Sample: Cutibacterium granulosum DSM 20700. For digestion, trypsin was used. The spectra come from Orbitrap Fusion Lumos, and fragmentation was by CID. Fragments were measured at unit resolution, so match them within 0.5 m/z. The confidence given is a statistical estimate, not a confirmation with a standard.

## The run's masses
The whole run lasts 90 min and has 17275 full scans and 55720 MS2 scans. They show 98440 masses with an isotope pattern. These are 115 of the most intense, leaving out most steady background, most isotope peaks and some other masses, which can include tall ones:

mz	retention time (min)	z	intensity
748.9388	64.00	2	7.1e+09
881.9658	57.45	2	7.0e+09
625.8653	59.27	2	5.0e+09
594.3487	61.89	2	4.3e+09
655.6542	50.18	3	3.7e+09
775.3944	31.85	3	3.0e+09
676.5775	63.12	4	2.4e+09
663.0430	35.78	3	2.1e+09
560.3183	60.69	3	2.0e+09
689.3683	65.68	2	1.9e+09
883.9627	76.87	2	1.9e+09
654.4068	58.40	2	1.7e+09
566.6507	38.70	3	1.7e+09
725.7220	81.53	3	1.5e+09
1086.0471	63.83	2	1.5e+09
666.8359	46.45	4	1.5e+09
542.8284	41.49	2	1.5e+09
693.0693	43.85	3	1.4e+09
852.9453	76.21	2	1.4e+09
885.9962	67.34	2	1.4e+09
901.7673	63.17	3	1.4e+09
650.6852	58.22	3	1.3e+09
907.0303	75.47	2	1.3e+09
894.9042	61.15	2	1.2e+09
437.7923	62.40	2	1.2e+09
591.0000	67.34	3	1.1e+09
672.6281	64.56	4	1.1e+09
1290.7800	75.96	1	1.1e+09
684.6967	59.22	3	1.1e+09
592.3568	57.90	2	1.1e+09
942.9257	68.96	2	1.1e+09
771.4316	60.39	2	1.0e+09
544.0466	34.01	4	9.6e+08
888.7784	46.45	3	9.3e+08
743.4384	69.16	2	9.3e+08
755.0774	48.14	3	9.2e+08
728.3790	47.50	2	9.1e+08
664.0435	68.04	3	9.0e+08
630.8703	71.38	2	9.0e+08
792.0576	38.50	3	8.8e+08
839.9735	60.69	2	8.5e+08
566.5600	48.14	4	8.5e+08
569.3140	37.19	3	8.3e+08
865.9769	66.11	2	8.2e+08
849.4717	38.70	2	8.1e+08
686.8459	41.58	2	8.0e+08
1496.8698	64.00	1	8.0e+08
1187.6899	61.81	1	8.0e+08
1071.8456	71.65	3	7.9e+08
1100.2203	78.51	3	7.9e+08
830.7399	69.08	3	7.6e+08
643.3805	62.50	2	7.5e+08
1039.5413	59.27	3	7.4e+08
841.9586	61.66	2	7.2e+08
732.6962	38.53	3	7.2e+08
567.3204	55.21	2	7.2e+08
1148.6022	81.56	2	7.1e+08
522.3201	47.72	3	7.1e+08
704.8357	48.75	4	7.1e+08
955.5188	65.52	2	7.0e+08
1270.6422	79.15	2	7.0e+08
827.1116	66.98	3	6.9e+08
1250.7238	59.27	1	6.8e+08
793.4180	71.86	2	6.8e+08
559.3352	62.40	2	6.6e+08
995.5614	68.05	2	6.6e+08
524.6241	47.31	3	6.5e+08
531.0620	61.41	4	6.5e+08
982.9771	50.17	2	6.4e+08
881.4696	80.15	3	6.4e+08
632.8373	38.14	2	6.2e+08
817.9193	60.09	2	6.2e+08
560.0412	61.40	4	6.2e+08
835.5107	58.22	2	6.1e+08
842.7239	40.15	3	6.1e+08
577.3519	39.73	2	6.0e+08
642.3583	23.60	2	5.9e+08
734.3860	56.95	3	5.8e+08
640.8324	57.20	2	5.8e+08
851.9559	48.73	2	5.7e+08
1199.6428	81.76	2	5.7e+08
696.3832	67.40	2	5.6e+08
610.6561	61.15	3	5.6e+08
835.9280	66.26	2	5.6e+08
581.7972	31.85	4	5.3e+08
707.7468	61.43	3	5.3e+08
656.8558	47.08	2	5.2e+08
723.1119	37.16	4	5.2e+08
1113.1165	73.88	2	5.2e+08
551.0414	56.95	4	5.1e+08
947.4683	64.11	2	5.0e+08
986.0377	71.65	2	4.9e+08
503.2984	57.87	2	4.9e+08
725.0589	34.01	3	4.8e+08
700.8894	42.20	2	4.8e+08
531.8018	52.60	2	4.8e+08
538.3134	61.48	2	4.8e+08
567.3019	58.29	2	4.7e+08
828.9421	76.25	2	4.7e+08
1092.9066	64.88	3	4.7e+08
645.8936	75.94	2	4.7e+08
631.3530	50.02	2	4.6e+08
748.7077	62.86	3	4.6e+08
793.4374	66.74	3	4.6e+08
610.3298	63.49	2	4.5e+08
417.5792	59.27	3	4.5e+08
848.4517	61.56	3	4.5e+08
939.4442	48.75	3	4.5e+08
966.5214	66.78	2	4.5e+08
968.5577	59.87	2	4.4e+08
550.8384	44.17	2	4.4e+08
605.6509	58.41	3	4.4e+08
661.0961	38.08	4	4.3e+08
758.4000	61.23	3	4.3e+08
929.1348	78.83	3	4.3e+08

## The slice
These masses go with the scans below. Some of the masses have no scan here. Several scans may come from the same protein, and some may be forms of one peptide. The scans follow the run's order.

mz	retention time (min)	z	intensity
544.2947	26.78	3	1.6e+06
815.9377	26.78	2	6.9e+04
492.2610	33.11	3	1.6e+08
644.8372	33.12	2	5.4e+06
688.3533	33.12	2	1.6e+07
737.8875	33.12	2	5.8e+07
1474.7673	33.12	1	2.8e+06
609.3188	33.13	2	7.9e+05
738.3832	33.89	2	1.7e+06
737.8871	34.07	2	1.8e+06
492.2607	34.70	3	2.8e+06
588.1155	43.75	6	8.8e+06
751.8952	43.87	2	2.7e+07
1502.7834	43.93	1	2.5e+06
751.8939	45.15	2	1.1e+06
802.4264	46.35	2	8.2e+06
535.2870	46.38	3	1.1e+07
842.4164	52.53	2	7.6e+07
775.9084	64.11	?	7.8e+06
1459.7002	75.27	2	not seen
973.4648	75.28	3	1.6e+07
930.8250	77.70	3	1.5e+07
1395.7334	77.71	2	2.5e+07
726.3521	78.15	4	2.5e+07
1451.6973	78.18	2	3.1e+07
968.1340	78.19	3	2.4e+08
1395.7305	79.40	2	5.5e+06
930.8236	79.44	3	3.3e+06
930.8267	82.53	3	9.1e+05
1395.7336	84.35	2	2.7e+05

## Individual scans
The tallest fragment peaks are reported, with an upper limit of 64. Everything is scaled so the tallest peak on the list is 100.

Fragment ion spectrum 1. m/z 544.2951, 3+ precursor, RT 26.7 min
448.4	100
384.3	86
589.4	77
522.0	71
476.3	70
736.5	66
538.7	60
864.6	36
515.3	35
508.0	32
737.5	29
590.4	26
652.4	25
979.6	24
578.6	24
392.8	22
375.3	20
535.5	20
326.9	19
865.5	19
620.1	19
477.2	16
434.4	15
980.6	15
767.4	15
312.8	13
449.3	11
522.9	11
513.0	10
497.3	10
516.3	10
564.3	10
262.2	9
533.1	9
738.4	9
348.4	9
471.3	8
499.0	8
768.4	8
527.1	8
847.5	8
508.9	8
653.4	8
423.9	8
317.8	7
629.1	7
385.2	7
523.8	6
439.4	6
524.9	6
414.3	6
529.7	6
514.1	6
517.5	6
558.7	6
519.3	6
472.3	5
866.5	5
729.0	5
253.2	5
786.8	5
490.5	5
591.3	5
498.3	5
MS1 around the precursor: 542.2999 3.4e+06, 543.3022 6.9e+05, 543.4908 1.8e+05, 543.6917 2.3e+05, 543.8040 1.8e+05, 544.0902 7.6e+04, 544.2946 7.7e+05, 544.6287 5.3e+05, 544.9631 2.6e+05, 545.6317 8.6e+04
Assigned peaks: 448.4 b(8)++; 384.3 b(7)++; 589.4 y(5); 522.0 b(9)++; 476.3 y(4); 736.5 y(6); 538.7 p-H2O+++; 864.6 y(7); 515.3 b(5); 737.5 y(6) M+1; 590.4 y(5) M+1; 652.4 b(6); 979.6 y(8); 578.6 b(10)++; 375.3 y(3); 326.9 b(6)++; 865.5 y(7) M+1; 620.1 b(11)-H2O++; 477.2 y(4) M+1; 980.6 y(8) M+1; 767.4 b(7); 513.0 b(9)-H2O++; 497.3 b(5)-H2O; 516.3 b(5) M+1; 262.2 y(2); 348.4 b(9)+++; 768.4 b(7) M+1; 847.5 y(7)-NH3; 653.4 b(6) M+1; 629.1 b(11)++; 414.3 b(4); 558.7 y(9)++; 490.5 y(8)++
Leading candidate: RVSATHDQFLTISR - confident

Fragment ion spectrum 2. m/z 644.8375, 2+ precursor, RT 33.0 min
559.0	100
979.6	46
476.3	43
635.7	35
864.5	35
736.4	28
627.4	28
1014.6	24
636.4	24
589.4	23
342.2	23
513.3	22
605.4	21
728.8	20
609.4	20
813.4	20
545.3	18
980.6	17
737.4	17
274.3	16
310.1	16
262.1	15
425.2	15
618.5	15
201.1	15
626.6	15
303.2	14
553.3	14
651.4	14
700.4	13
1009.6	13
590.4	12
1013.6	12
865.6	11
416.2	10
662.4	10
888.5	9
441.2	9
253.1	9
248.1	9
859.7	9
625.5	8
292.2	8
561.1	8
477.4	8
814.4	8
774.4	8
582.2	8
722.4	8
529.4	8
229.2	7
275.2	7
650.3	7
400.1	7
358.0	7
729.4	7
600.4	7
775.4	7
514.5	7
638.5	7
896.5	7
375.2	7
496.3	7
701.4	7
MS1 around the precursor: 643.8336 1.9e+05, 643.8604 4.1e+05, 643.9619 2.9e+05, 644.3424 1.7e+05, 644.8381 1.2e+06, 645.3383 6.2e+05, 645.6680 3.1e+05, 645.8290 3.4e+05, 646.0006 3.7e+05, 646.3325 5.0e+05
Relative to scan 1, this peptide measures about 342.20 Da lighter. Recurring here: that scan's y(2), y(3), y(4), y(5), y(6), y(7), y(8) and y(9)++. Moved by the same mass: that scan's b(6) to 310.1 (b(3) here), b(7) to 425.2 (b(4) here).
Assigned peaks: 559.0 y(9)++; 979.6 y(8); 476.3 y(4); 635.7 p-H2O++; 864.5 y(7); 736.4 y(6); 589.4 y(5); 609.4 y(10)++; 813.4 b(7); 980.6 y(8) M+1; 737.4 y(6) M+1; 310.1 b(3); 262.1 y(2); 425.2 b(4); 553.3 b(5); 700.4 b(6); 1009.6 b(9)-H2O; 590.4 y(5) M+1; 865.6 y(7) M+1; 292.2 b(3)-H2O; 477.4 y(4) M+1; 814.4 b(7) M+1; 600.4 y(10)-H2O++; 896.5 b(8)-H2O; 375.2 y(3); 701.4 b(6) M+1
Leading candidate: ATHDQFLTISR - confident

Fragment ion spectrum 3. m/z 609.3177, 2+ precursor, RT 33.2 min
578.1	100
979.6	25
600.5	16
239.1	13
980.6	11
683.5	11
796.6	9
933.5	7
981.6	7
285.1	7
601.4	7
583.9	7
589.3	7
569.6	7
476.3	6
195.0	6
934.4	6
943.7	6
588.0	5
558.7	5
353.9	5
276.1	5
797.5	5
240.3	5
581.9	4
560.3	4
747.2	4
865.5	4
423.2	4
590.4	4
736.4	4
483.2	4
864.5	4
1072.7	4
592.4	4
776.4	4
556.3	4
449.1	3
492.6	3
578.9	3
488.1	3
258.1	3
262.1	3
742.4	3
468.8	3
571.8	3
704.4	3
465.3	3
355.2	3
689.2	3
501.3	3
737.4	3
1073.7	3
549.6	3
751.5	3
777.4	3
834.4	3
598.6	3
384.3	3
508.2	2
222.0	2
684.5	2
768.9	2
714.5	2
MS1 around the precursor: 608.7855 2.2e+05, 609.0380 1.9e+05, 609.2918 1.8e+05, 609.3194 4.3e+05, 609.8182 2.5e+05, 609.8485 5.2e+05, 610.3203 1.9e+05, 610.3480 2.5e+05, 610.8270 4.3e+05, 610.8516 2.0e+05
Against scan 2, the neutral mass is about 71.04 Da lighter. The two peak together, so the shorter may have broken off the longer in the ion source. Recurring here: scan 2's y(2), y(4), y(5), y(6), y(7) and y(8). Moved by the same mass: scan 2's b(3) to 239.1 (b(2) here), b(7) to 742.4 (b(6) here).
Assigned peaks: 979.6 y(8); 600.5 p-H2O++; 239.1 b(2); 980.6 y(8) M+1; 589.3 y(5); 476.3 y(4); 736.4 y(6); 864.5 y(7); 262.1 y(2); 742.4 b(6)
Leading candidate: THDQFLTISR - confident

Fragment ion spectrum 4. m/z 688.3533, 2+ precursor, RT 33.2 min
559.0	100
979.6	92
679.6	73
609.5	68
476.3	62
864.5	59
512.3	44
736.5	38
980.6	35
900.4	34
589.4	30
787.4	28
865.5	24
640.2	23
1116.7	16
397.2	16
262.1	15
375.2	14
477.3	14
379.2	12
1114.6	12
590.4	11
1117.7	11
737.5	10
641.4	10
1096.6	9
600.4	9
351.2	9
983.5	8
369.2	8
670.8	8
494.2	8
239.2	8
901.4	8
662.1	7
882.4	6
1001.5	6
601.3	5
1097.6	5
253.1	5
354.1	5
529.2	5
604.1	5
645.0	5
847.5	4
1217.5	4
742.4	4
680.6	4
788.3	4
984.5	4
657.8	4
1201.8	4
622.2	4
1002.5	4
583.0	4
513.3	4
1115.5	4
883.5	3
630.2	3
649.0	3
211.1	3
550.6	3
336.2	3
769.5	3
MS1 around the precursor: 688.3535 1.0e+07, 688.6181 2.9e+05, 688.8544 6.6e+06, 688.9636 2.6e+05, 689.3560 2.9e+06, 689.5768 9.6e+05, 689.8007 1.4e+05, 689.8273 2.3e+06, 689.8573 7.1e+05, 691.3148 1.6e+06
Compared with scan 2, this peptide measures about 87.03 Da heavier. The two peak together, so the shorter may have broken off the longer in the ion source. Shared peaks include that scan's y(3), y(4), y(5), y(6), y(7), y(8), y(9)++ and y(10)++. Shifted by that mass: that scan's b(3) to 397.2 (b(4) here), b(4) to 512.3 (b(5) here), b(5) to 640.2 (b(6) here), b(6) to 787.4 (b(7) here), b(7) to 900.4 (b(8) here).
Assigned peaks: 559.0 y(9)++; 979.6 y(8); 679.6 p-H2O++; 609.5 y(10)++; 476.3 y(4); 864.5 y(7); 512.3 b(5); 736.5 y(6); 980.6 y(8) M+1; 900.4 b(8); 589.4 y(5); 787.4 b(7); 865.5 y(7) M+1; 640.2 b(6); 1116.7 y(9); 397.2 b(4); 262.1 y(2); 375.2 y(3); 477.3 y(4) M+1; 379.2 b(4)-H2O; 1114.6 b(10); 590.4 y(5) M+1; 1117.7 y(9) M+1; 737.5 y(6) M+1; 641.4 b(6) M+1; 1096.6 b(10)-H2O; 600.4 y(10)-H2O++; 983.5 b(9)-H2O; 369.2 a(4); 494.2 b(5)-H2O; 901.4 b(8) M+1; 882.4 b(8)-H2O; 1001.5 b(9); 645.0 y(11)++; 847.5 y(7)-NH3; 1217.5 y(10); 788.3 b(7) M+1; 1201.8 b(11); 622.2 b(6)-H2O; 1002.5 b(9) M+1; 513.3 b(5) M+1; 1115.5 b(10) M+1; 769.5 b(7)-H2O
Leading candidate: SATHDQFLTISR - confident

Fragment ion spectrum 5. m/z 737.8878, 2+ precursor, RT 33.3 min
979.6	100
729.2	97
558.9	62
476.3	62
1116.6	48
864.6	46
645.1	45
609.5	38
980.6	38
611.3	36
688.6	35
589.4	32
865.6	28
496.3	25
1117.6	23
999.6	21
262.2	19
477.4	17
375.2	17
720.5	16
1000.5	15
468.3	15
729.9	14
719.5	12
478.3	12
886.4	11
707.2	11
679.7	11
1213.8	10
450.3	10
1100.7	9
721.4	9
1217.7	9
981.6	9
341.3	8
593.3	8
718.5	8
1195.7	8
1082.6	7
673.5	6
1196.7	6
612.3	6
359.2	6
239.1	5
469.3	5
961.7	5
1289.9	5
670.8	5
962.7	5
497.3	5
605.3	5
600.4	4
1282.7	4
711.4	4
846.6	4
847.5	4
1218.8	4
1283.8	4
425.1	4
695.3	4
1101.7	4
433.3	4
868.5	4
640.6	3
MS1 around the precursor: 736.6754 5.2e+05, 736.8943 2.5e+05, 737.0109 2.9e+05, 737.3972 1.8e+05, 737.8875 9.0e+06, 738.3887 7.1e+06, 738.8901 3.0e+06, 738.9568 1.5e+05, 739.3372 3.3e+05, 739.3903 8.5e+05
Relative to scan 4, this peptide measures about 99.07 Da heavier. The two peak together, so the shorter may have broken off the longer in the ion source. The peaks in common include scan 4's y(5), y(7), y(8), y(9), y(9)++, y(10), y(10)++ and y(11)++. Moved by the same mass: scan 4's b(4) to 496.3 (b(5) here), b(5) to 611.3 (b(6) here), b(7) to 886.4 (b(8) here), b(8) to 999.6 (b(9) here), b(9) to 1100.7 (b(10) here).
Assigned peaks: 979.6 y(8); 729.2 p-H2O++; 558.9 y(9)++; 476.3 y(4); 1116.6 y(9); 864.6 y(7); 645.1 y(11)++; 609.5 y(10)++; 980.6 y(8) M+1; 611.3 b(6); 688.6 y(12)++; 589.4 y(5); 865.6 y(7) M+1; 496.3 b(5); 1117.6 y(9) M+1; 999.6 b(9); 262.2 y(2); 477.4 y(4) M+1; 375.2 y(3); 1000.5 b(9) M+1; 468.3 a(5); 719.5 y(6)-NH3; 886.4 b(8); 1213.8 b(11); 1100.7 b(10); 1217.7 y(10); 341.3 b(4)-H2O; 593.3 b(6)-H2O; 718.5 y(6)-H2O; 1195.7 b(11)-H2O; 1082.6 b(10)-H2O; 612.3 b(6) M+1; 359.2 b(4); 497.3 b(5) M+1; 600.4 y(10)-H2O++; 1282.7 b(12)-H2O; 711.4 a(7); 846.6 y(7)-H2O; 1218.8 y(10) M+1; 1101.7 b(10) M+1; 868.5 b(8)-H2O
Leading candidate: VSATHDQFLTISR - confident

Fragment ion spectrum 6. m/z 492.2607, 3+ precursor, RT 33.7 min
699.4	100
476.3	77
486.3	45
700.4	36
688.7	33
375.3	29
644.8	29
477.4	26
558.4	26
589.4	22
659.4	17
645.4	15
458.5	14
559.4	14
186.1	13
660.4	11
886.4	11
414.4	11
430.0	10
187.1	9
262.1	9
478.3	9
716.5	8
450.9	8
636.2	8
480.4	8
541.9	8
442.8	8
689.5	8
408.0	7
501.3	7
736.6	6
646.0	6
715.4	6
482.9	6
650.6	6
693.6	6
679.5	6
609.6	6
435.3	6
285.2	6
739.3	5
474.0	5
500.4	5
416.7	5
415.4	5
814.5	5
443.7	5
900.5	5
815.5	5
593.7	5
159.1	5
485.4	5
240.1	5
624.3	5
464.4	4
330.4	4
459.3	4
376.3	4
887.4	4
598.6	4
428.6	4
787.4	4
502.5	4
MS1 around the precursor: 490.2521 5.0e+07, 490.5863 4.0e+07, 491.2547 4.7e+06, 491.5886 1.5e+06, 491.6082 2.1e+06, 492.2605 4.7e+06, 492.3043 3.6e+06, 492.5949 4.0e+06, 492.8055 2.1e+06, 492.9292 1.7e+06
Same neutral mass as scan 5, in a different charge state and at about the same time. The peaks in common include that scan's b(8), y(2), y(3), y(4), y(5), y(11)++ and y(12)++.
Assigned peaks: 476.3 y(4); 486.3 p-H2O+++; 688.7 y(12)++; 375.3 y(3); 644.8 y(11)++; 477.4 y(4) M+1; 589.4 y(5); 886.4 b(8); 262.1 y(2); 736.6 y(6); 739.3 b(7); 500.4 b(9)++; 159.1 a(2); 376.3 y(3) M+1; 887.4 b(8) M+1
Leading candidate: VSATHDQFLTISR - confident

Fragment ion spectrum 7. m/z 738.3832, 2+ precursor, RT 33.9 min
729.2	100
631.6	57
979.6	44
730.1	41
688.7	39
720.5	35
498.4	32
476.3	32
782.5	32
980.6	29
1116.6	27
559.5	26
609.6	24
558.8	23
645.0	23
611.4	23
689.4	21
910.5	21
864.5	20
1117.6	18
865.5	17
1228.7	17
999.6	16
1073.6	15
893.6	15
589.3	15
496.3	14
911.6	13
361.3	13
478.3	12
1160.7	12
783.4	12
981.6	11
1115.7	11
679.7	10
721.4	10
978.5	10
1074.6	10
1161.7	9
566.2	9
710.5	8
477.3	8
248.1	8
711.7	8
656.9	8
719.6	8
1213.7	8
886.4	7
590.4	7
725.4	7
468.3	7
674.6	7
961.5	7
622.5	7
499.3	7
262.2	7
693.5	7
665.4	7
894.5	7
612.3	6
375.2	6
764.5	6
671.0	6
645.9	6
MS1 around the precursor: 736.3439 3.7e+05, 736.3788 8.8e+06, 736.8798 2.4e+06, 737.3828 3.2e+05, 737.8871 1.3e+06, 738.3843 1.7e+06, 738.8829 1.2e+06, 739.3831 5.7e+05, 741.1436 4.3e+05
Assigned peaks: 729.2 p-H2O++; 979.6 y(8); 688.7 y(12)++; 476.3 y(4); 980.6 y(8) M+1; 1116.6 y(9); 609.6 y(10)++; 558.8 y(9)++; 645.0 y(11)++; 611.4 b(6); 864.5 y(7); 1117.6 y(9) M+1; 999.6 b(9); 589.3 y(5); 496.3 b(5); 478.3 b(5)-H2O; 477.3 y(4) M+1; 719.6 y(6)-NH3; 1213.7 b(11); 886.4 b(8); 590.4 y(5) M+1; 468.3 a(5); 262.2 y(2); 612.3 b(6) M+1; 375.2 y(3)
Leading candidate: VSATHDQFLTISR as its M+1 isotope - probable

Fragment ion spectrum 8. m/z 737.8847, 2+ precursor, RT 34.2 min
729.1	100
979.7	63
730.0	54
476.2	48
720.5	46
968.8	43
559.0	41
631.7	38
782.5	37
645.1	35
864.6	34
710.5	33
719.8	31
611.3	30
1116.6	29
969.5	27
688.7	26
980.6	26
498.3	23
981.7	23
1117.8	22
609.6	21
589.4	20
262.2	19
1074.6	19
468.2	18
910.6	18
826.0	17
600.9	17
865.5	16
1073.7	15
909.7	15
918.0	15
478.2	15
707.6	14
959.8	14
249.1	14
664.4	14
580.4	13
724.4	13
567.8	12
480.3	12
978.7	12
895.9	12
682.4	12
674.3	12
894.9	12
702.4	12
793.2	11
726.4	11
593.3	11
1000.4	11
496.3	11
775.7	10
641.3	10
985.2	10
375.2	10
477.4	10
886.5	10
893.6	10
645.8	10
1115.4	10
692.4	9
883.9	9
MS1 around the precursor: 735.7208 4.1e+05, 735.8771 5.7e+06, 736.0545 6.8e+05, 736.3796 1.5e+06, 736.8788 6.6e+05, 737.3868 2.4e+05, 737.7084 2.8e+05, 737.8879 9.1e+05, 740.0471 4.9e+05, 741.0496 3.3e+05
The same neutral mass as scan 6, at another charge and at about the same time. Shared peaks include that scan's b(8), y(2), y(3), y(4), y(5) and y(11)++.
Assigned peaks: 729.1 p-H2O++; 979.7 y(8); 476.2 y(4); 559.0 y(9)++; 645.1 y(11)++; 864.6 y(7); 611.3 b(6); 1116.6 y(9); 980.6 y(8) M+1; 1117.8 y(9) M+1; 589.4 y(5); 262.2 y(2); 468.2 a(5); 865.5 y(7) M+1; 478.2 b(5)-H2O; 593.3 b(6)-H2O; 496.3 b(5); 375.2 y(3); 477.4 y(4) M+1; 886.5 b(8)
Leading candidate: VSATHDQFLTISR - confident

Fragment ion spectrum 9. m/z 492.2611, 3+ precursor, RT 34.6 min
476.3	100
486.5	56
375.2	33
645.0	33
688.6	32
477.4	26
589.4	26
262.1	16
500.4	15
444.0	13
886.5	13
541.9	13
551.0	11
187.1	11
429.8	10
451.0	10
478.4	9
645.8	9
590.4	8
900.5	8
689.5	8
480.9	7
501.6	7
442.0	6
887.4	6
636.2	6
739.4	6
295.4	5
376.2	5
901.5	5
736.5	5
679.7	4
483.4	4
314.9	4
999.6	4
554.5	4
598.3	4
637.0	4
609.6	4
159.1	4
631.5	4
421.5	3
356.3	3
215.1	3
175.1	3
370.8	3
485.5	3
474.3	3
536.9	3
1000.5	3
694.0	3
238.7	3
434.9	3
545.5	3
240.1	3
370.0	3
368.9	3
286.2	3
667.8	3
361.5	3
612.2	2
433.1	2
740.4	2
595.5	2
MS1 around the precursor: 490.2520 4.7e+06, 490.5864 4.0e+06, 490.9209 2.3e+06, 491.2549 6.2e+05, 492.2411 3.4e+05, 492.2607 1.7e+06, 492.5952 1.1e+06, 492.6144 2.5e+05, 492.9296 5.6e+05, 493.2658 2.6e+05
The same neutral mass as scan 5, in a different charge state. Shared peaks include scan 5's b(8), b(9), y(2), y(3), y(4), y(5), y(11)++ and y(12)++.
Assigned peaks: 476.3 y(4); 486.5 p-H2O+++; 375.2 y(3); 645.0 y(11)++; 688.6 y(12)++; 477.4 y(4) M+1; 589.4 y(5); 262.1 y(2); 500.4 b(9)++; 444.0 b(8)++; 886.5 b(8); 541.9 b(10)-H2O++; 551.0 b(10)++; 187.1 b(2); 590.4 y(5) M+1; 887.4 b(8) M+1; 739.4 b(7); 376.2 y(3) M+1; 736.5 y(6); 999.6 b(9); 159.1 a(2); 175.1 y(1); 1000.5 b(9) M+1; 240.1 b(3)-H2O; 368.9 y(6)++; 740.4 b(7) M+1
Leading candidate: VSATHDQFLTISR - confident

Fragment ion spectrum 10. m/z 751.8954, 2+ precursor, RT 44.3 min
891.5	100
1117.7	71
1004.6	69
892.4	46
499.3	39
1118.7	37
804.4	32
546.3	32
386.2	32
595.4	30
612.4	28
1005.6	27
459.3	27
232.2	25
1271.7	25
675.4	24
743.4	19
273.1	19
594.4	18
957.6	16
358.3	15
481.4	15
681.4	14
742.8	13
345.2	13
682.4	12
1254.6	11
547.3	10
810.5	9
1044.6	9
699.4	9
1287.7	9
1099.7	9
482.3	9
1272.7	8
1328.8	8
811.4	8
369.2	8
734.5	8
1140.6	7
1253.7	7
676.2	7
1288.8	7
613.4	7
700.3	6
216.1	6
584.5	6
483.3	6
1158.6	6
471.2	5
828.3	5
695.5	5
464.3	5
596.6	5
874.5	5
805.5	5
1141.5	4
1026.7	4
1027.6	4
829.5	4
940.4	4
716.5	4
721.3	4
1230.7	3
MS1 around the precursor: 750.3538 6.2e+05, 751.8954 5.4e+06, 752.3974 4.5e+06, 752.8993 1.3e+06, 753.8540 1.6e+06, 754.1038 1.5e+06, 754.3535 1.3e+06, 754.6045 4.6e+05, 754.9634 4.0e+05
Assigned peaks: 891.5 y(8); 1117.7 y(10); 1004.6 y(9); 892.4 y(8) M+1; 499.3 b(5); 1118.7 y(10) M+1; 804.4 y(7); 546.3 y(5); 386.2 b(4); 595.4 b(6)-NH3; 612.4 b(6); 1005.6 y(9) M+1; 459.3 y(4); 232.2 y(2); 1271.7 b(12); 675.4 y(6); 273.1 b(3); 594.4 b(6)-H2O; 957.6 b(9); 358.3 a(4); 481.4 b(5)-H2O; 681.4 b(7)-H2O; 742.8 p-H2O++; 345.2 y(3); 1254.6 b(12)-NH3; 547.3 y(5) M+1; 810.5 b(8)-H2O; 1044.6 b(10); 699.4 b(7); 1287.7 y(12); 1099.7 y(10)-H2O; 1272.7 b(12) M+1; 1328.8 b(13); 369.2 b(4)-NH3; 1140.6 b(11)-H2O; 1253.7 b(12)-H2O; 676.2 y(6) M+1; 1288.8 y(12) M+1; 613.4 b(6) M+1; 216.1 b(2); 584.5 a(6); 1158.6 b(11); 596.6 b(6)-NH3 M+1; 874.5 y(8)-NH3; 805.5 y(7) M+1; 1230.7 y(11)
Leading candidate: NTGIILSEESNIGR - confident

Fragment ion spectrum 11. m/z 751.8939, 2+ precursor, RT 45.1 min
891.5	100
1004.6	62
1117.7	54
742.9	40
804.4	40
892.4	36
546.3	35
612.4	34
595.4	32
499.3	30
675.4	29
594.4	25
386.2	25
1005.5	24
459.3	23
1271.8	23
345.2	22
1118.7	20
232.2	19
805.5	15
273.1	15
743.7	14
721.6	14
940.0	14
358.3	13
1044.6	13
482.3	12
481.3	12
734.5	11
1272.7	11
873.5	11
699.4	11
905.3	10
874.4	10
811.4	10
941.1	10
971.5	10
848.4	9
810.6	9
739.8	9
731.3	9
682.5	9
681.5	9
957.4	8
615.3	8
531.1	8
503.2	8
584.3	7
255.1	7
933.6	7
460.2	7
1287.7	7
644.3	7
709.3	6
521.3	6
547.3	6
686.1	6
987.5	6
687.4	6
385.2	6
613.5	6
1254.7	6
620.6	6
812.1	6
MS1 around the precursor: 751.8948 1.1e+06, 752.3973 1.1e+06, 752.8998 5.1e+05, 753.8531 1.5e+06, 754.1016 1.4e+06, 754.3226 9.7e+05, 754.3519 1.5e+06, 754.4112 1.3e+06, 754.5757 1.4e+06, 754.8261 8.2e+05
Same precursor as scan 10. Shared peaks include scan 10's y(4), y(5), y(6), y(7), y(8), y(9), y(10) and y(12).
Assigned peaks: 891.5 y(8); 1004.6 y(9); 1117.7 y(10); 742.9 p-H2O++; 804.4 y(7); 892.4 y(8) M+1; 546.3 y(5); 612.4 b(6); 595.4 b(6)-NH3; 499.3 b(5); 675.4 y(6); 594.4 b(6)-H2O; 386.2 b(4); 1005.5 y(9) M+1; 459.3 y(4); 1271.8 b(12); 345.2 y(3); 1118.7 y(10) M+1; 232.2 y(2); 805.5 y(7) M+1; 273.1 b(3); 358.3 a(4); 1044.6 b(10); 482.3 b(5)-NH3; 481.3 b(5)-H2O; 1272.7 b(12) M+1; 873.5 y(8)-H2O; 699.4 b(7); 811.4 b(8)-NH3; 682.5 b(7)-NH3; 681.5 b(7)-H2O; 957.4 b(9); 584.3 a(6); 255.1 b(3)-H2O; 460.2 y(4) M+1; 1287.7 y(12); 644.3 y(12)++; 547.3 y(5) M+1; 686.1 y(13)-H2O++; 987.5 y(9)-NH3; 613.5 b(6) M+1; 1254.7 b(12)-NH3
Leading candidate: NTGIILSEESNIGR - confident

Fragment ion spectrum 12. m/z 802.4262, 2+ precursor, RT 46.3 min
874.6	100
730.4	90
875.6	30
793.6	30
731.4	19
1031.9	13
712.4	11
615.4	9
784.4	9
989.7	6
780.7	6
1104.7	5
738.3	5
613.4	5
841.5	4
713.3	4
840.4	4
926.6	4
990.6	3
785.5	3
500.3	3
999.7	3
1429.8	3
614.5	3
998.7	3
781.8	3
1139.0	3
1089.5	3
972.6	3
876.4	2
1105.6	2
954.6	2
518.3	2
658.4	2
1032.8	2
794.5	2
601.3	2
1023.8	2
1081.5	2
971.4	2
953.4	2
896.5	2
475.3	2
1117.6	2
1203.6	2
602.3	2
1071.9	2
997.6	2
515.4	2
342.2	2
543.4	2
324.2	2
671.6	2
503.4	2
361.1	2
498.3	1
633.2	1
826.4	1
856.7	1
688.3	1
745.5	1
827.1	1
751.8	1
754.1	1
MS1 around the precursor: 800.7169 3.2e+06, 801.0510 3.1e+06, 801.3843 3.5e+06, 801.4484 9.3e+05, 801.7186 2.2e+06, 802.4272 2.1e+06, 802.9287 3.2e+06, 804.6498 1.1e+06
Assigned peaks: 874.6 y(7); 730.4 b(6); 875.6 y(7) M+1; 793.6 p-H2O++; 731.4 b(6) M+1; 712.4 b(6)-H2O; 615.4 b(5); 989.7 y(8); 1104.7 y(9); 990.6 b(8); 500.3 b(4); 1429.8 b(12); 614.5 y(5); 1089.5 b(9); 1105.6 y(9) M+1; 1203.6 b(10); 515.4 y(4)
Leading candidate: ELTRDDPYVNILR - confident

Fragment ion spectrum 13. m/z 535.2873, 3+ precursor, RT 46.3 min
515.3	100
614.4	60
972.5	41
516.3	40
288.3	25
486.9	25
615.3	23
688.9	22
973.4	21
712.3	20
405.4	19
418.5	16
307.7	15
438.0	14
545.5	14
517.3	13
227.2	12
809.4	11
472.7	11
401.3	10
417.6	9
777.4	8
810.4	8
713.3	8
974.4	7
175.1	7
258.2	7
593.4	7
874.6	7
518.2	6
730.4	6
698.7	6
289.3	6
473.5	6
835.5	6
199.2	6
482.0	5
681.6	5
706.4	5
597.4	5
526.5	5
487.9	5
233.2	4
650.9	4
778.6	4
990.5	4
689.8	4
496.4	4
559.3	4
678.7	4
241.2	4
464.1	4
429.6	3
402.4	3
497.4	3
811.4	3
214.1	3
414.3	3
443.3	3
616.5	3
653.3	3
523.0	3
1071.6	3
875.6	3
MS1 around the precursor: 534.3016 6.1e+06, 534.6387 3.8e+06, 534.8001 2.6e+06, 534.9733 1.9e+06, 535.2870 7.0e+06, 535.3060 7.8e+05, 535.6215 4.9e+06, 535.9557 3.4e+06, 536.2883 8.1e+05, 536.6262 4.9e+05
Same neutral mass as scan 12, at another charge and at about the same time. The peaks in common include that scan's b(6), b(8), y(4), y(5) and y(7).
Assigned peaks: 515.3 y(4); 614.4 y(5); 972.5 b(8)-H2O; 516.3 y(4) M+1; 288.3 y(2); 973.4 b(8)-H2O M+1; 712.3 b(6)-H2O; 405.4 b(7)-H2O++; 307.7 y(5)++; 438.0 y(7)++; 545.5 b(9)++; 809.4 b(7)-H2O; 401.3 y(3); 777.4 y(6); 175.1 y(1); 258.2 y(4)++; 874.6 y(7); 730.4 b(6); 681.6 y(11)++; 778.6 y(6) M+1; 990.5 b(8); 402.4 y(3) M+1; 414.3 b(7)++; 875.6 y(7) M+1
Leading candidate: ELTRDDPYVNILR - confident

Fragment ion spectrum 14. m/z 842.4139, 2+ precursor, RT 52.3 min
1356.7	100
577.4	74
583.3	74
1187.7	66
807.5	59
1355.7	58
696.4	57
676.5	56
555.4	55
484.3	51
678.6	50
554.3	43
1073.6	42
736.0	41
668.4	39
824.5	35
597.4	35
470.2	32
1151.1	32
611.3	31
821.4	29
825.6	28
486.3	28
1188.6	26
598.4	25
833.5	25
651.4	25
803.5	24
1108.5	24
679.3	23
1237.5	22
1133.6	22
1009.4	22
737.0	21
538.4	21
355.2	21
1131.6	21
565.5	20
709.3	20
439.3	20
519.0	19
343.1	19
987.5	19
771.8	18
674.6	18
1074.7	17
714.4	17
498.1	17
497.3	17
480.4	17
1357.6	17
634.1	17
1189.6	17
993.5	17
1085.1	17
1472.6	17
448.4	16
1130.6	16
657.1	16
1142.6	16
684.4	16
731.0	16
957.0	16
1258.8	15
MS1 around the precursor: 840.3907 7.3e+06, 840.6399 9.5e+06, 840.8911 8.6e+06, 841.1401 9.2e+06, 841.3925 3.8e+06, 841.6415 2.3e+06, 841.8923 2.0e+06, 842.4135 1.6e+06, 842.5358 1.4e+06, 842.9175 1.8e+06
Assigned peaks: 577.4 y(5); 583.3 a(7); 1187.7 y(11); 1355.7 y(13); 676.5 y(6); 678.6 y(13)++; 554.3 b(6); 1073.6 y(9); 736.0 y(14)++; 611.3 b(7); 1188.6 y(11) M+1; 833.5 p-H2O++; 1074.7 y(9) M+1; 497.3 b(5); 480.4 b(5)-NH3; 448.4 y(4); 1130.6 y(10); 1258.8 y(12)
Leading candidate: VNDPAGGSFYVESLTK - confident

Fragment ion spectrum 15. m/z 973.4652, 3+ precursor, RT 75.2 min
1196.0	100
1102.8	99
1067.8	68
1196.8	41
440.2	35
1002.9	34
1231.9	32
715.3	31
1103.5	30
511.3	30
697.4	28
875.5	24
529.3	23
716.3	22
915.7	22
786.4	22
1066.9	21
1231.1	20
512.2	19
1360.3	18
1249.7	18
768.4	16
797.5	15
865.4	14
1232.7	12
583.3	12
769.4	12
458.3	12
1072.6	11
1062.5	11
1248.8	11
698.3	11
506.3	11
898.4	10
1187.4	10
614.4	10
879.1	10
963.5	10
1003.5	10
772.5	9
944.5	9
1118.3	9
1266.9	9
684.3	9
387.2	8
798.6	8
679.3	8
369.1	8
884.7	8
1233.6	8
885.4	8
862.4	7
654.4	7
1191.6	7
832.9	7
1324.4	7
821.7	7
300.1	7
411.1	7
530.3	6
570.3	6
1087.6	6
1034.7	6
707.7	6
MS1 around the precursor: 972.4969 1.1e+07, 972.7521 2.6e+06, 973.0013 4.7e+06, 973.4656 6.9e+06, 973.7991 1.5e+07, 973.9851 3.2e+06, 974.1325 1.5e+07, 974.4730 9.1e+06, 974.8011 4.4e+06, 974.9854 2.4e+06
Assigned peaks: 1196.0 y(23)++; 1102.8 y(22)++; 440.2 b(5)-H2O; 1002.9 y(20)++; 715.3 b(7); 511.3 b(6)-H2O; 697.4 b(7)-H2O; 529.3 b(6); 786.4 b(8); 1066.9 y(21)++; 1231.1 y(24)++; 768.4 b(8)-H2O; 797.5 y(7); 583.3 y(5); 458.3 b(5); 1062.5 b(10); 698.3 b(7)-H2O M+1; 944.5 y(28)+++; 1118.3 b(23)++; 1266.9 y(25)++; 684.3 y(6); 387.2 b(4); 798.6 y(7) M+1; 369.1 b(4)-H2O; 1324.4 y(26)++; 821.7 y(17)++; 530.3 b(6) M+1; 707.7 y(15)++
Leading candidate: SLADAAWAEFQSVEAAGGM[Oxidation]AAALTGDHVR - confident

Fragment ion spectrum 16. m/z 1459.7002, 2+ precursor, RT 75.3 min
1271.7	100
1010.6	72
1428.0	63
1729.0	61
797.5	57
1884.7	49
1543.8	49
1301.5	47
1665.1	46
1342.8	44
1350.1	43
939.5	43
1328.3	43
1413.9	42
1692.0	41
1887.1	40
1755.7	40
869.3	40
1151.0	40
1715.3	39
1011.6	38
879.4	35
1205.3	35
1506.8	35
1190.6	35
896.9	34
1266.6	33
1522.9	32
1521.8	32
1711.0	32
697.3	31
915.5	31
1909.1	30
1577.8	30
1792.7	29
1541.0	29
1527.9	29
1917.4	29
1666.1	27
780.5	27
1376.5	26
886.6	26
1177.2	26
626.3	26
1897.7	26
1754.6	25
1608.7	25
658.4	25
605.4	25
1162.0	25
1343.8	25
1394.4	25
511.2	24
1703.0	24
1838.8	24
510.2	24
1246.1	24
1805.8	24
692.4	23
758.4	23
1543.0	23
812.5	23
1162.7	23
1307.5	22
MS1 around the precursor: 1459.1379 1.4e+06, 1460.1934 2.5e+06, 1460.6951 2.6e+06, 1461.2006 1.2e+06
Assigned peaks: 1271.7 y(13); 1010.6 y(10); 1729.0 y(18); 797.5 y(7); 1342.8 y(14); 939.5 y(9); 1413.9 y(15); 1011.6 y(10) M+1; 1190.6 b(11); 1266.6 y(25)++; 697.3 b(7)-H2O; 915.5 b(9); 1909.1 b(19); 780.5 y(7)-NH3; 1376.5 b(13); 1343.8 y(14) M+1; 511.2 b(6)-H2O; 1838.8 y(19)-H2O; 758.4 a(8); 1543.0 y(16); 812.5 y(17)-H2O++; 1162.7 a(11)
Leading candidate: SLADAAWAEFQSVEAAGGM[Oxidation]AAALTGDHVR - probable

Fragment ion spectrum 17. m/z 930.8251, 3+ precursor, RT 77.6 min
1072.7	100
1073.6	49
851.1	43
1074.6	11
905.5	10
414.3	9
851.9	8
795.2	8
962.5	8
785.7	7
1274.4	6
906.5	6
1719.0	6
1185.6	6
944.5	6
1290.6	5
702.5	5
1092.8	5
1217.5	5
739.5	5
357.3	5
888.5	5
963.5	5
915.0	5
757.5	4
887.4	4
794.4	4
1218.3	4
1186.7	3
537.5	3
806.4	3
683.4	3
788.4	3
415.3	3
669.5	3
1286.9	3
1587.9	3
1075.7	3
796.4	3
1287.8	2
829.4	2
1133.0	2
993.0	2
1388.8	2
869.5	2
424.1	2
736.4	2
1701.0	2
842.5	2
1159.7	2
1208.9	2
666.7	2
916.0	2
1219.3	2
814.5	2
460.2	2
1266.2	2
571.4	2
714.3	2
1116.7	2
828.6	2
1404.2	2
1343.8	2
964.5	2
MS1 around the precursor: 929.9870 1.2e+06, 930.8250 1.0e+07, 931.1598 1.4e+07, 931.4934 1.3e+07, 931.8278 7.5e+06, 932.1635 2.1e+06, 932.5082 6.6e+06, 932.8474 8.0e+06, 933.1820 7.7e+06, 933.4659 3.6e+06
Assigned peaks: 1072.7 y(10); 1073.6 y(10) M+1; 851.1 y(16)++; 905.5 b(10); 414.3 y(4); 962.5 b(11); 1274.4 b(27)++; 906.5 b(10) M+1; 1719.0 b(19); 1185.6 y(11); 944.5 b(11)-H2O; 1290.6 b(15); 702.5 b(16)++; 1092.8 y(23)++; 357.3 y(3); 963.5 b(11) M+1; 915.0 y(18)++; 887.4 b(10)-H2O; 794.4 b(18)-H2O++; 1186.7 y(11) M+1; 806.4 b(9); 788.4 b(9)-H2O; 415.3 y(4) M+1; 1286.9 y(12); 1587.9 b(18)-H2O; 1287.8 y(12) M+1; 993.0 y(20)++; 1701.0 y(16); 460.2 b(5); 828.6 y(8)
Leading candidate: GTISTFGAAVGGAEAITTLPFDDAIGLPK - confident

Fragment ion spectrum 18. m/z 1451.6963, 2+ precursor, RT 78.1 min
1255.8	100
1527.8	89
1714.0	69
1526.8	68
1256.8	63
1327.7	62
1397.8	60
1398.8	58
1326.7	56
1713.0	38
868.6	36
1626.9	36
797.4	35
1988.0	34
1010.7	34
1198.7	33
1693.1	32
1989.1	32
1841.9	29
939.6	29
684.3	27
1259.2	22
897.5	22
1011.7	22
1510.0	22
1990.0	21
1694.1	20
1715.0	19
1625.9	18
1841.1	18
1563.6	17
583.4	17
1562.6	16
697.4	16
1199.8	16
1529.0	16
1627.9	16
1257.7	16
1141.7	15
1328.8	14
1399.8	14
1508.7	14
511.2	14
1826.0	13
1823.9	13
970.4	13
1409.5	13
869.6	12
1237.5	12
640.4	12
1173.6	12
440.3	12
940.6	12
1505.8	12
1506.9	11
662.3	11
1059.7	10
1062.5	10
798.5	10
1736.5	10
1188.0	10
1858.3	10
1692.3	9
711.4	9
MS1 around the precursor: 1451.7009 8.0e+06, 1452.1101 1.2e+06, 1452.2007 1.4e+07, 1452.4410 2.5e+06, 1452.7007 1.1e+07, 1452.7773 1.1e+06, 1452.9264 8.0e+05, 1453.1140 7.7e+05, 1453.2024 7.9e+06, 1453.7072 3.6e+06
Against scan 15, the neutral mass is about 16.00 Da lighter. Shared peaks include that scan's b(10), y(5), y(6) and y(7).
Assigned peaks: 1255.8 y(13); 1526.8 y(16); 1256.8 y(13) M+1; 1397.8 y(15); 1398.8 y(15) M+1; 1326.7 y(14); 1713.0 y(18); 868.6 y(8); 797.4 y(7); 1988.0 y(20); 1010.7 y(10); 1198.7 y(12); 1989.1 y(20) M+1; 939.6 y(9); 684.3 y(6); 897.5 b(9)-H2O; 1011.7 y(10) M+1; 1625.9 y(17); 1841.1 y(19); 583.4 y(5); 697.4 b(7)-H2O; 1199.8 y(12) M+1; 1141.7 y(11); 1508.7 y(16)-H2O; 511.2 b(6)-H2O; 1823.9 y(19)-NH3; 869.6 y(8) M+1; 1173.6 b(11)-NH3; 440.3 b(5)-H2O; 940.6 y(9) M+1; 1505.8 b(14); 1506.9 b(14) M+1; 1062.5 b(10); 798.5 y(7) M+1
Leading candidate: SLADAAWAEFQSVEAAGGMAAALTGDHVR - confident

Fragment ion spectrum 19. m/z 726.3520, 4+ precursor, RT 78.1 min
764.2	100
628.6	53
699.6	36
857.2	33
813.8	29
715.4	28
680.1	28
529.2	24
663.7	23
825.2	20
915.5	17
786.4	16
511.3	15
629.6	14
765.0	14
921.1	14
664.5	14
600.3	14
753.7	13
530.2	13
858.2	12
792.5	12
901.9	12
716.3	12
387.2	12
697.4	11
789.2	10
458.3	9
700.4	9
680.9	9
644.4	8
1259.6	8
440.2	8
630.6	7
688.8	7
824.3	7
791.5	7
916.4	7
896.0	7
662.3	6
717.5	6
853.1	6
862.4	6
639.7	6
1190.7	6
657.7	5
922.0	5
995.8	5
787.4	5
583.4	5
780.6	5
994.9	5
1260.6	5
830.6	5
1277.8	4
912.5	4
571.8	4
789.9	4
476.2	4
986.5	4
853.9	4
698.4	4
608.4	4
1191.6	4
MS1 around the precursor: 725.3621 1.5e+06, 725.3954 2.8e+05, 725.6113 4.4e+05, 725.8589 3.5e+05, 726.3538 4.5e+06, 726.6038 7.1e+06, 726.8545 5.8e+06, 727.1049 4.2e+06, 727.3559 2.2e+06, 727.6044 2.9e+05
Against scan 15, the neutral mass is about 15.99 Da lighter. The peaks in common include scan 15's b(4), b(5), b(6), b(7), b(8) and y(5). Shifted by that mass, divided by the ion's charge: scan 15's y(15)++ to 699.6, y(17)++ to 813.8.
Assigned peaks: 764.2 y(16)++; 628.6 y(13)++; 699.6 y(15)++; 857.2 y(18)++; 813.8 y(17)++; 715.4 b(7); 529.2 b(6); 663.7 y(14)++ or y(20)+++; 915.5 b(9); 786.4 b(8); 511.3 b(6)-H2O; 921.1 y(19)++; 753.7 b(14)++; 716.3 b(7) M+1; 387.2 b(4); 697.4 b(7)-H2O; 789.2 b(15)++; 458.3 b(5); 1259.6 b(12)-H2O; 440.2 b(5)-H2O; 824.3 b(16)++; 916.4 b(9) M+1; 853.1 b(17)++; 1190.7 b(11); 787.4 b(8) M+1; 583.4 y(5); 698.4 b(7)-H2O M+1; 1191.6 b(11) M+1
Leading candidate: SLADAAWAEFQSVEAAGGMAAALTGDHVR - confident

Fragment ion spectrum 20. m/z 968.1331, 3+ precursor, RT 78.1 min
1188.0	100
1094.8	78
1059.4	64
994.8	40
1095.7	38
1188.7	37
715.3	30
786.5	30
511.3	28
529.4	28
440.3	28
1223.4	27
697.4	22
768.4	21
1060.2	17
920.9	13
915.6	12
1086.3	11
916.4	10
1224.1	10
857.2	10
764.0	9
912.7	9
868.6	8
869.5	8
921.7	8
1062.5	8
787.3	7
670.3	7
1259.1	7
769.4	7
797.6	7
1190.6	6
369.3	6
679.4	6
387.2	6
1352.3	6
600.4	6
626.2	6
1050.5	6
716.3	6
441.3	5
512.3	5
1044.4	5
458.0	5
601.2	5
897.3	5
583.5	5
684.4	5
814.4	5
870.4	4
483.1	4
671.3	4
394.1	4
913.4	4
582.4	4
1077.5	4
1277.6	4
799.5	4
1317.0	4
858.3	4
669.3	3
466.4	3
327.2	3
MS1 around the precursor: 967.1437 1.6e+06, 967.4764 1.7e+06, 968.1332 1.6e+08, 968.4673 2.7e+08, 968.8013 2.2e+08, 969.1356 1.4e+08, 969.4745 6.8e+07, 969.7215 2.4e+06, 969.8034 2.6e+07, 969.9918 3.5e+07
Same neutral mass as scan 18, at another charge and at about the same time. The peaks in common include scan 18's b(10), y(5), y(6), y(7) and y(8).
Assigned peaks: 1188.0 y(23)++; 1094.8 y(22)++; 1059.4 y(21)++; 994.8 y(20)++; 715.3 b(7); 786.5 b(8); 511.3 b(6)-H2O; 529.4 b(6); 440.3 b(5)-H2O; 1223.4 y(24)++; 697.4 b(7)-H2O; 768.4 b(8)-H2O; 920.9 y(19)++; 915.6 b(9); 857.2 y(18)++; 764.0 y(16)++; 868.6 y(8); 1062.5 b(10); 787.3 b(8) M+1; 769.4 b(8)-H2O M+1; 797.6 y(7); 1190.6 b(11); 369.3 b(4)-H2O; 387.2 b(4); 716.3 b(7) M+1; 441.3 b(5)-H2O M+1; 512.3 b(6)-H2O M+1; 583.5 y(5); 684.4 y(6); 1277.6 b(12)
Leading candidate: SLADAAWAEFQSVEAAGGMAAALTGDHVR - confident

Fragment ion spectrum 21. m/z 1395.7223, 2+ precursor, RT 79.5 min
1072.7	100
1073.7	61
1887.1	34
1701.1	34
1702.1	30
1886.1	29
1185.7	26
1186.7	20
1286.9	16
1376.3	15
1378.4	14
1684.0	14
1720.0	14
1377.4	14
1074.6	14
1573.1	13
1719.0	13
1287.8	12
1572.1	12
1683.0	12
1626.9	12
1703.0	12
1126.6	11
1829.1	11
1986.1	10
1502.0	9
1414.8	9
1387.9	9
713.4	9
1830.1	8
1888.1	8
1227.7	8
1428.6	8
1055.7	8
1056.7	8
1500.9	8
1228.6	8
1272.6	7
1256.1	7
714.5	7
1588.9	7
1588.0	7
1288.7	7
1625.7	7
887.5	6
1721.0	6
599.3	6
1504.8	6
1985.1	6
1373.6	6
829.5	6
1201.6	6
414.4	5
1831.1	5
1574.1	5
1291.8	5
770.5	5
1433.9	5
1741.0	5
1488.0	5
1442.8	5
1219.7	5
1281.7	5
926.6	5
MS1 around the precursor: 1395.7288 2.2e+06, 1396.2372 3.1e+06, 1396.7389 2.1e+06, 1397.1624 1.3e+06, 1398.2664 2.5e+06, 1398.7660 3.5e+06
Same neutral mass as scan 17, at another charge, but 2 min later. Recurring here: that scan's b(19), y(4), y(10), y(11), y(12) and y(16).
Assigned peaks: 1072.7 y(10); 1073.7 y(10) M+1; 1887.1 y(19) M+1; 1701.1 y(16); 1702.1 y(16) M+1; 1886.1 y(19); 1185.7 y(11); 1186.7 y(11) M+1; 1286.9 y(12); 1684.0 y(16)-NH3; 1720.0 b(19) M+1; 1573.1 y(15) M+1; 1719.0 b(19); 1287.8 y(12) M+1; 1572.1 y(15); 1683.0 y(16)-H2O; 1829.1 y(18); 1387.9 y(13); 713.4 y(7); 1830.1 y(18) M+1; 1055.7 y(10)-NH3; 1500.9 y(14); 1272.6 b(15)-H2O; 1588.9 b(18)-H2O M+1; 1588.0 b(18)-H2O; 887.5 b(10)-H2O; 1504.8 b(17); 1985.1 y(20); 1201.6 b(14)-H2O; 414.4 y(4); 1488.0 b(17)-NH3; 1219.7 b(14)
Leading candidate: GTISTFGAAVGGAEAITTLPFDDAIGLPK - probable

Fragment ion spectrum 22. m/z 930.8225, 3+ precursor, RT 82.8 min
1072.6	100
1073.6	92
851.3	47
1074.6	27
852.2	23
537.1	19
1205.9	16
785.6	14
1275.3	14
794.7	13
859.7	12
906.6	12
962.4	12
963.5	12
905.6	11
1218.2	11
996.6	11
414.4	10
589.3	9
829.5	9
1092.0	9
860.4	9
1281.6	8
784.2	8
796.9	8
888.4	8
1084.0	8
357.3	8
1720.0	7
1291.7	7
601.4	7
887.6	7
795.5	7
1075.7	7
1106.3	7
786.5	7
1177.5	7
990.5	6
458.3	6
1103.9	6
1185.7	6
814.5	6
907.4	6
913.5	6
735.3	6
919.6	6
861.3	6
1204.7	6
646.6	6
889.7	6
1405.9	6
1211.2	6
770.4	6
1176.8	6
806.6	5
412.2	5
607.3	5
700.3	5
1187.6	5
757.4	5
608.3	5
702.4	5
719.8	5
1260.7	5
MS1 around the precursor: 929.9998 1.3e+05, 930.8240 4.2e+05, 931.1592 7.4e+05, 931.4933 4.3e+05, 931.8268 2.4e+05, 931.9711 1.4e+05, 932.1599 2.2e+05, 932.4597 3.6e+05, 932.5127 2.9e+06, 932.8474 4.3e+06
The same precursor as scan 17, but 5 min later. Shared peaks include that scan's b(9), b(10), b(11), b(16)++, y(4), y(10), y(11) and y(16)++.
Assigned peaks: 1072.6 y(10); 851.3 y(16)++; 537.1 y(10)++; 794.7 b(18)-H2O++; 962.4 b(11); 905.6 b(10); 414.4 y(4); 589.3 b(6)-H2O; 601.4 b(14)-H2O++; 887.6 b(10)-H2O; 1185.7 y(11); 735.3 b(8); 806.6 b(9); 607.3 b(6); 702.4 b(16)++
Leading candidate: GTISTFGAAVGGAEAITTLPFDDAIGLPK - probable

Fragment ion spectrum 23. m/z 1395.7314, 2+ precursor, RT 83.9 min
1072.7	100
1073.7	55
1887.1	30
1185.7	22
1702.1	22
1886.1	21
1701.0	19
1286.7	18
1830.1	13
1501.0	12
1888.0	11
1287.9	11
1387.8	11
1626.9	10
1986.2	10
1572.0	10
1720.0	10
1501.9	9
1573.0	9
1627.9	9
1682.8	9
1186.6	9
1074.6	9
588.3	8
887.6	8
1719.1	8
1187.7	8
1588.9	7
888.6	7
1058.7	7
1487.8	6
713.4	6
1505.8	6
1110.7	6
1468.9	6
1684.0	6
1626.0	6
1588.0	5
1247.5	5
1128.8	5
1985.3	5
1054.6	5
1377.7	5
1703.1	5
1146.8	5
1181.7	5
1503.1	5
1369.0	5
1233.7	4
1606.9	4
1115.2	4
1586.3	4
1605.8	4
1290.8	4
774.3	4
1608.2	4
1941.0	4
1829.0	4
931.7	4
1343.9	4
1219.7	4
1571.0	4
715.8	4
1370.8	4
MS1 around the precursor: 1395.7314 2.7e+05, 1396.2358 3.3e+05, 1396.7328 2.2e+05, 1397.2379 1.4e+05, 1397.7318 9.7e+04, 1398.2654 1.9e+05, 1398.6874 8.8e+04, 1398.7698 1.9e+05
Same neutral mass as scan 17, in a different charge state, but 6 min later. The peaks in common include that scan's b(19), y(10), y(11), y(12) and y(16).
Assigned peaks: 1072.7 y(10); 1073.7 y(10) M+1; 1887.1 y(19) M+1; 1185.7 y(11); 1886.1 y(19); 1701.0 y(16); 1286.7 y(12); 1501.0 y(14); 1287.9 y(12) M+1; 1387.8 y(13); 1572.0 y(15); 1720.0 b(19) M+1; 1501.9 y(14) M+1; 1573.0 y(15) M+1; 1186.6 y(11) M+1; 887.6 b(10)-H2O; 1719.1 b(19); 1487.8 b(17)-NH3; 713.4 y(7); 1054.6 y(10)-H2O; 1606.9 b(18) M+1; 1605.8 b(18); 1829.0 y(18); 1219.7 b(14); 1370.8 y(13)-NH3
Leading candidate: GTISTFGAAVGGAEAITTLPFDDAIGLPK - probable

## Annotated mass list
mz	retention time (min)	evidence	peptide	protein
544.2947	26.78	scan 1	RVSATHDQFLTISR	Methylmalonyl-CoA mutase small subunit (U1GBT3)
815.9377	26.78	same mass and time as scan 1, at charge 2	RVSATHDQFLTISR	Methylmalonyl-CoA mutase small subunit (U1GBT3)
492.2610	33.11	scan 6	VSATHDQFLTISR	Methylmalonyl-CoA mutase small subunit (U1GBT3)
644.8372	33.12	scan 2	ATHDQFLTISR	Methylmalonyl-CoA mutase small subunit (U1GBT3)
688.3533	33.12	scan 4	SATHDQFLTISR	Methylmalonyl-CoA mutase small subunit (U1GBT3)
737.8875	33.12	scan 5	VSATHDQFLTISR	Methylmalonyl-CoA mutase small subunit (U1GBT3)
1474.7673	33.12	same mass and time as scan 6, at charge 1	VSATHDQFLTISR	Methylmalonyl-CoA mutase small subunit (U1GBT3)
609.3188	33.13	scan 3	THDQFLTISR	Methylmalonyl-CoA mutase small subunit (U1GBT3)
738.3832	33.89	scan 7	VSATHDQFLTISR as its M+1 isotope	Methylmalonyl-CoA mutase small subunit (U1GBT3)
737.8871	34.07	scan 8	VSATHDQFLTISR	Methylmalonyl-CoA mutase small subunit (U1GBT3)
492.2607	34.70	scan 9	VSATHDQFLTISR	Methylmalonyl-CoA mutase small subunit (U1GBT3)
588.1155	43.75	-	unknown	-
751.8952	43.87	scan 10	NTGIILSEESNIGR	Methylmalonyl-CoA mutase small subunit (U1GBT3)
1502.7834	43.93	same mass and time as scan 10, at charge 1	NTGIILSEESNIGR	Methylmalonyl-CoA mutase small subunit (U1GBT3)
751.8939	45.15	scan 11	NTGIILSEESNIGR	Methylmalonyl-CoA mutase small subunit (U1GBT3)
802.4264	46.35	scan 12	ELTRDDPYVNILR	Methylmalonyl-CoA mutase small subunit (U1GBT3)
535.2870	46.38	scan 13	ELTRDDPYVNILR	Methylmalonyl-CoA mutase small subunit (U1GBT3)
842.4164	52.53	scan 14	VNDPAGGSFYVESLTK	Methylmalonyl-CoA mutase small subunit (U1GBT3)
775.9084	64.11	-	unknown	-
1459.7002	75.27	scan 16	SLADAAWAEFQSVEAAGGM[Oxidation]AAALTGDHVR	Methylmalonyl-CoA mutase small subunit (U1GBT3)
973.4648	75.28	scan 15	SLADAAWAEFQSVEAAGGM[Oxidation]AAALTGDHVR	Methylmalonyl-CoA mutase small subunit (U1GBT3)
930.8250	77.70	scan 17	GTISTFGAAVGGAEAITTLPFDDAIGLPK	Methylmalonyl-CoA mutase small subunit (U1GBT3)
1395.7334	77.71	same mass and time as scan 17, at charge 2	GTISTFGAAVGGAEAITTLPFDDAIGLPK	Methylmalonyl-CoA mutase small subunit (U1GBT3)
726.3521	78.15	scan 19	SLADAAWAEFQSVEAAGGMAAALTGDHVR	Methylmalonyl-CoA mutase small subunit (U1GBT3)
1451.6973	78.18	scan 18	SLADAAWAEFQSVEAAGGMAAALTGDHVR	Methylmalonyl-CoA mutase small subunit (U1GBT3)
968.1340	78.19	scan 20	SLADAAWAEFQSVEAAGGMAAALTGDHVR	Methylmalonyl-CoA mutase small subunit (U1GBT3)
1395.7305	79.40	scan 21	GTISTFGAAVGGAEAITTLPFDDAIGLPK	Methylmalonyl-CoA mutase small subunit (U1GBT3)
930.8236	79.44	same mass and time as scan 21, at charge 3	GTISTFGAAVGGAEAITTLPFDDAIGLPK	Methylmalonyl-CoA mutase small subunit (U1GBT3)
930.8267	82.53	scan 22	GTISTFGAAVGGAEAITTLPFDDAIGLPK	Methylmalonyl-CoA mutase small subunit (U1GBT3)
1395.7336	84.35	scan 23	GTISTFGAAVGGAEAITTLPFDDAIGLPK	Methylmalonyl-CoA mutase small subunit (U1GBT3)

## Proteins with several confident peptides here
- Scans 1, 2, 3, 4, 5, 6, 7, 8, 9, 10, 11, 12, 13, 14, 15, 16, 17, 18, 19, 20, 21, 22 and 23: 10 peptides of Methylmalonyl-CoA mutase small subunit (H641_07692, U1GBT3). These scans cover residues 280-293, 327-368 and 378-436 of its 635 residues.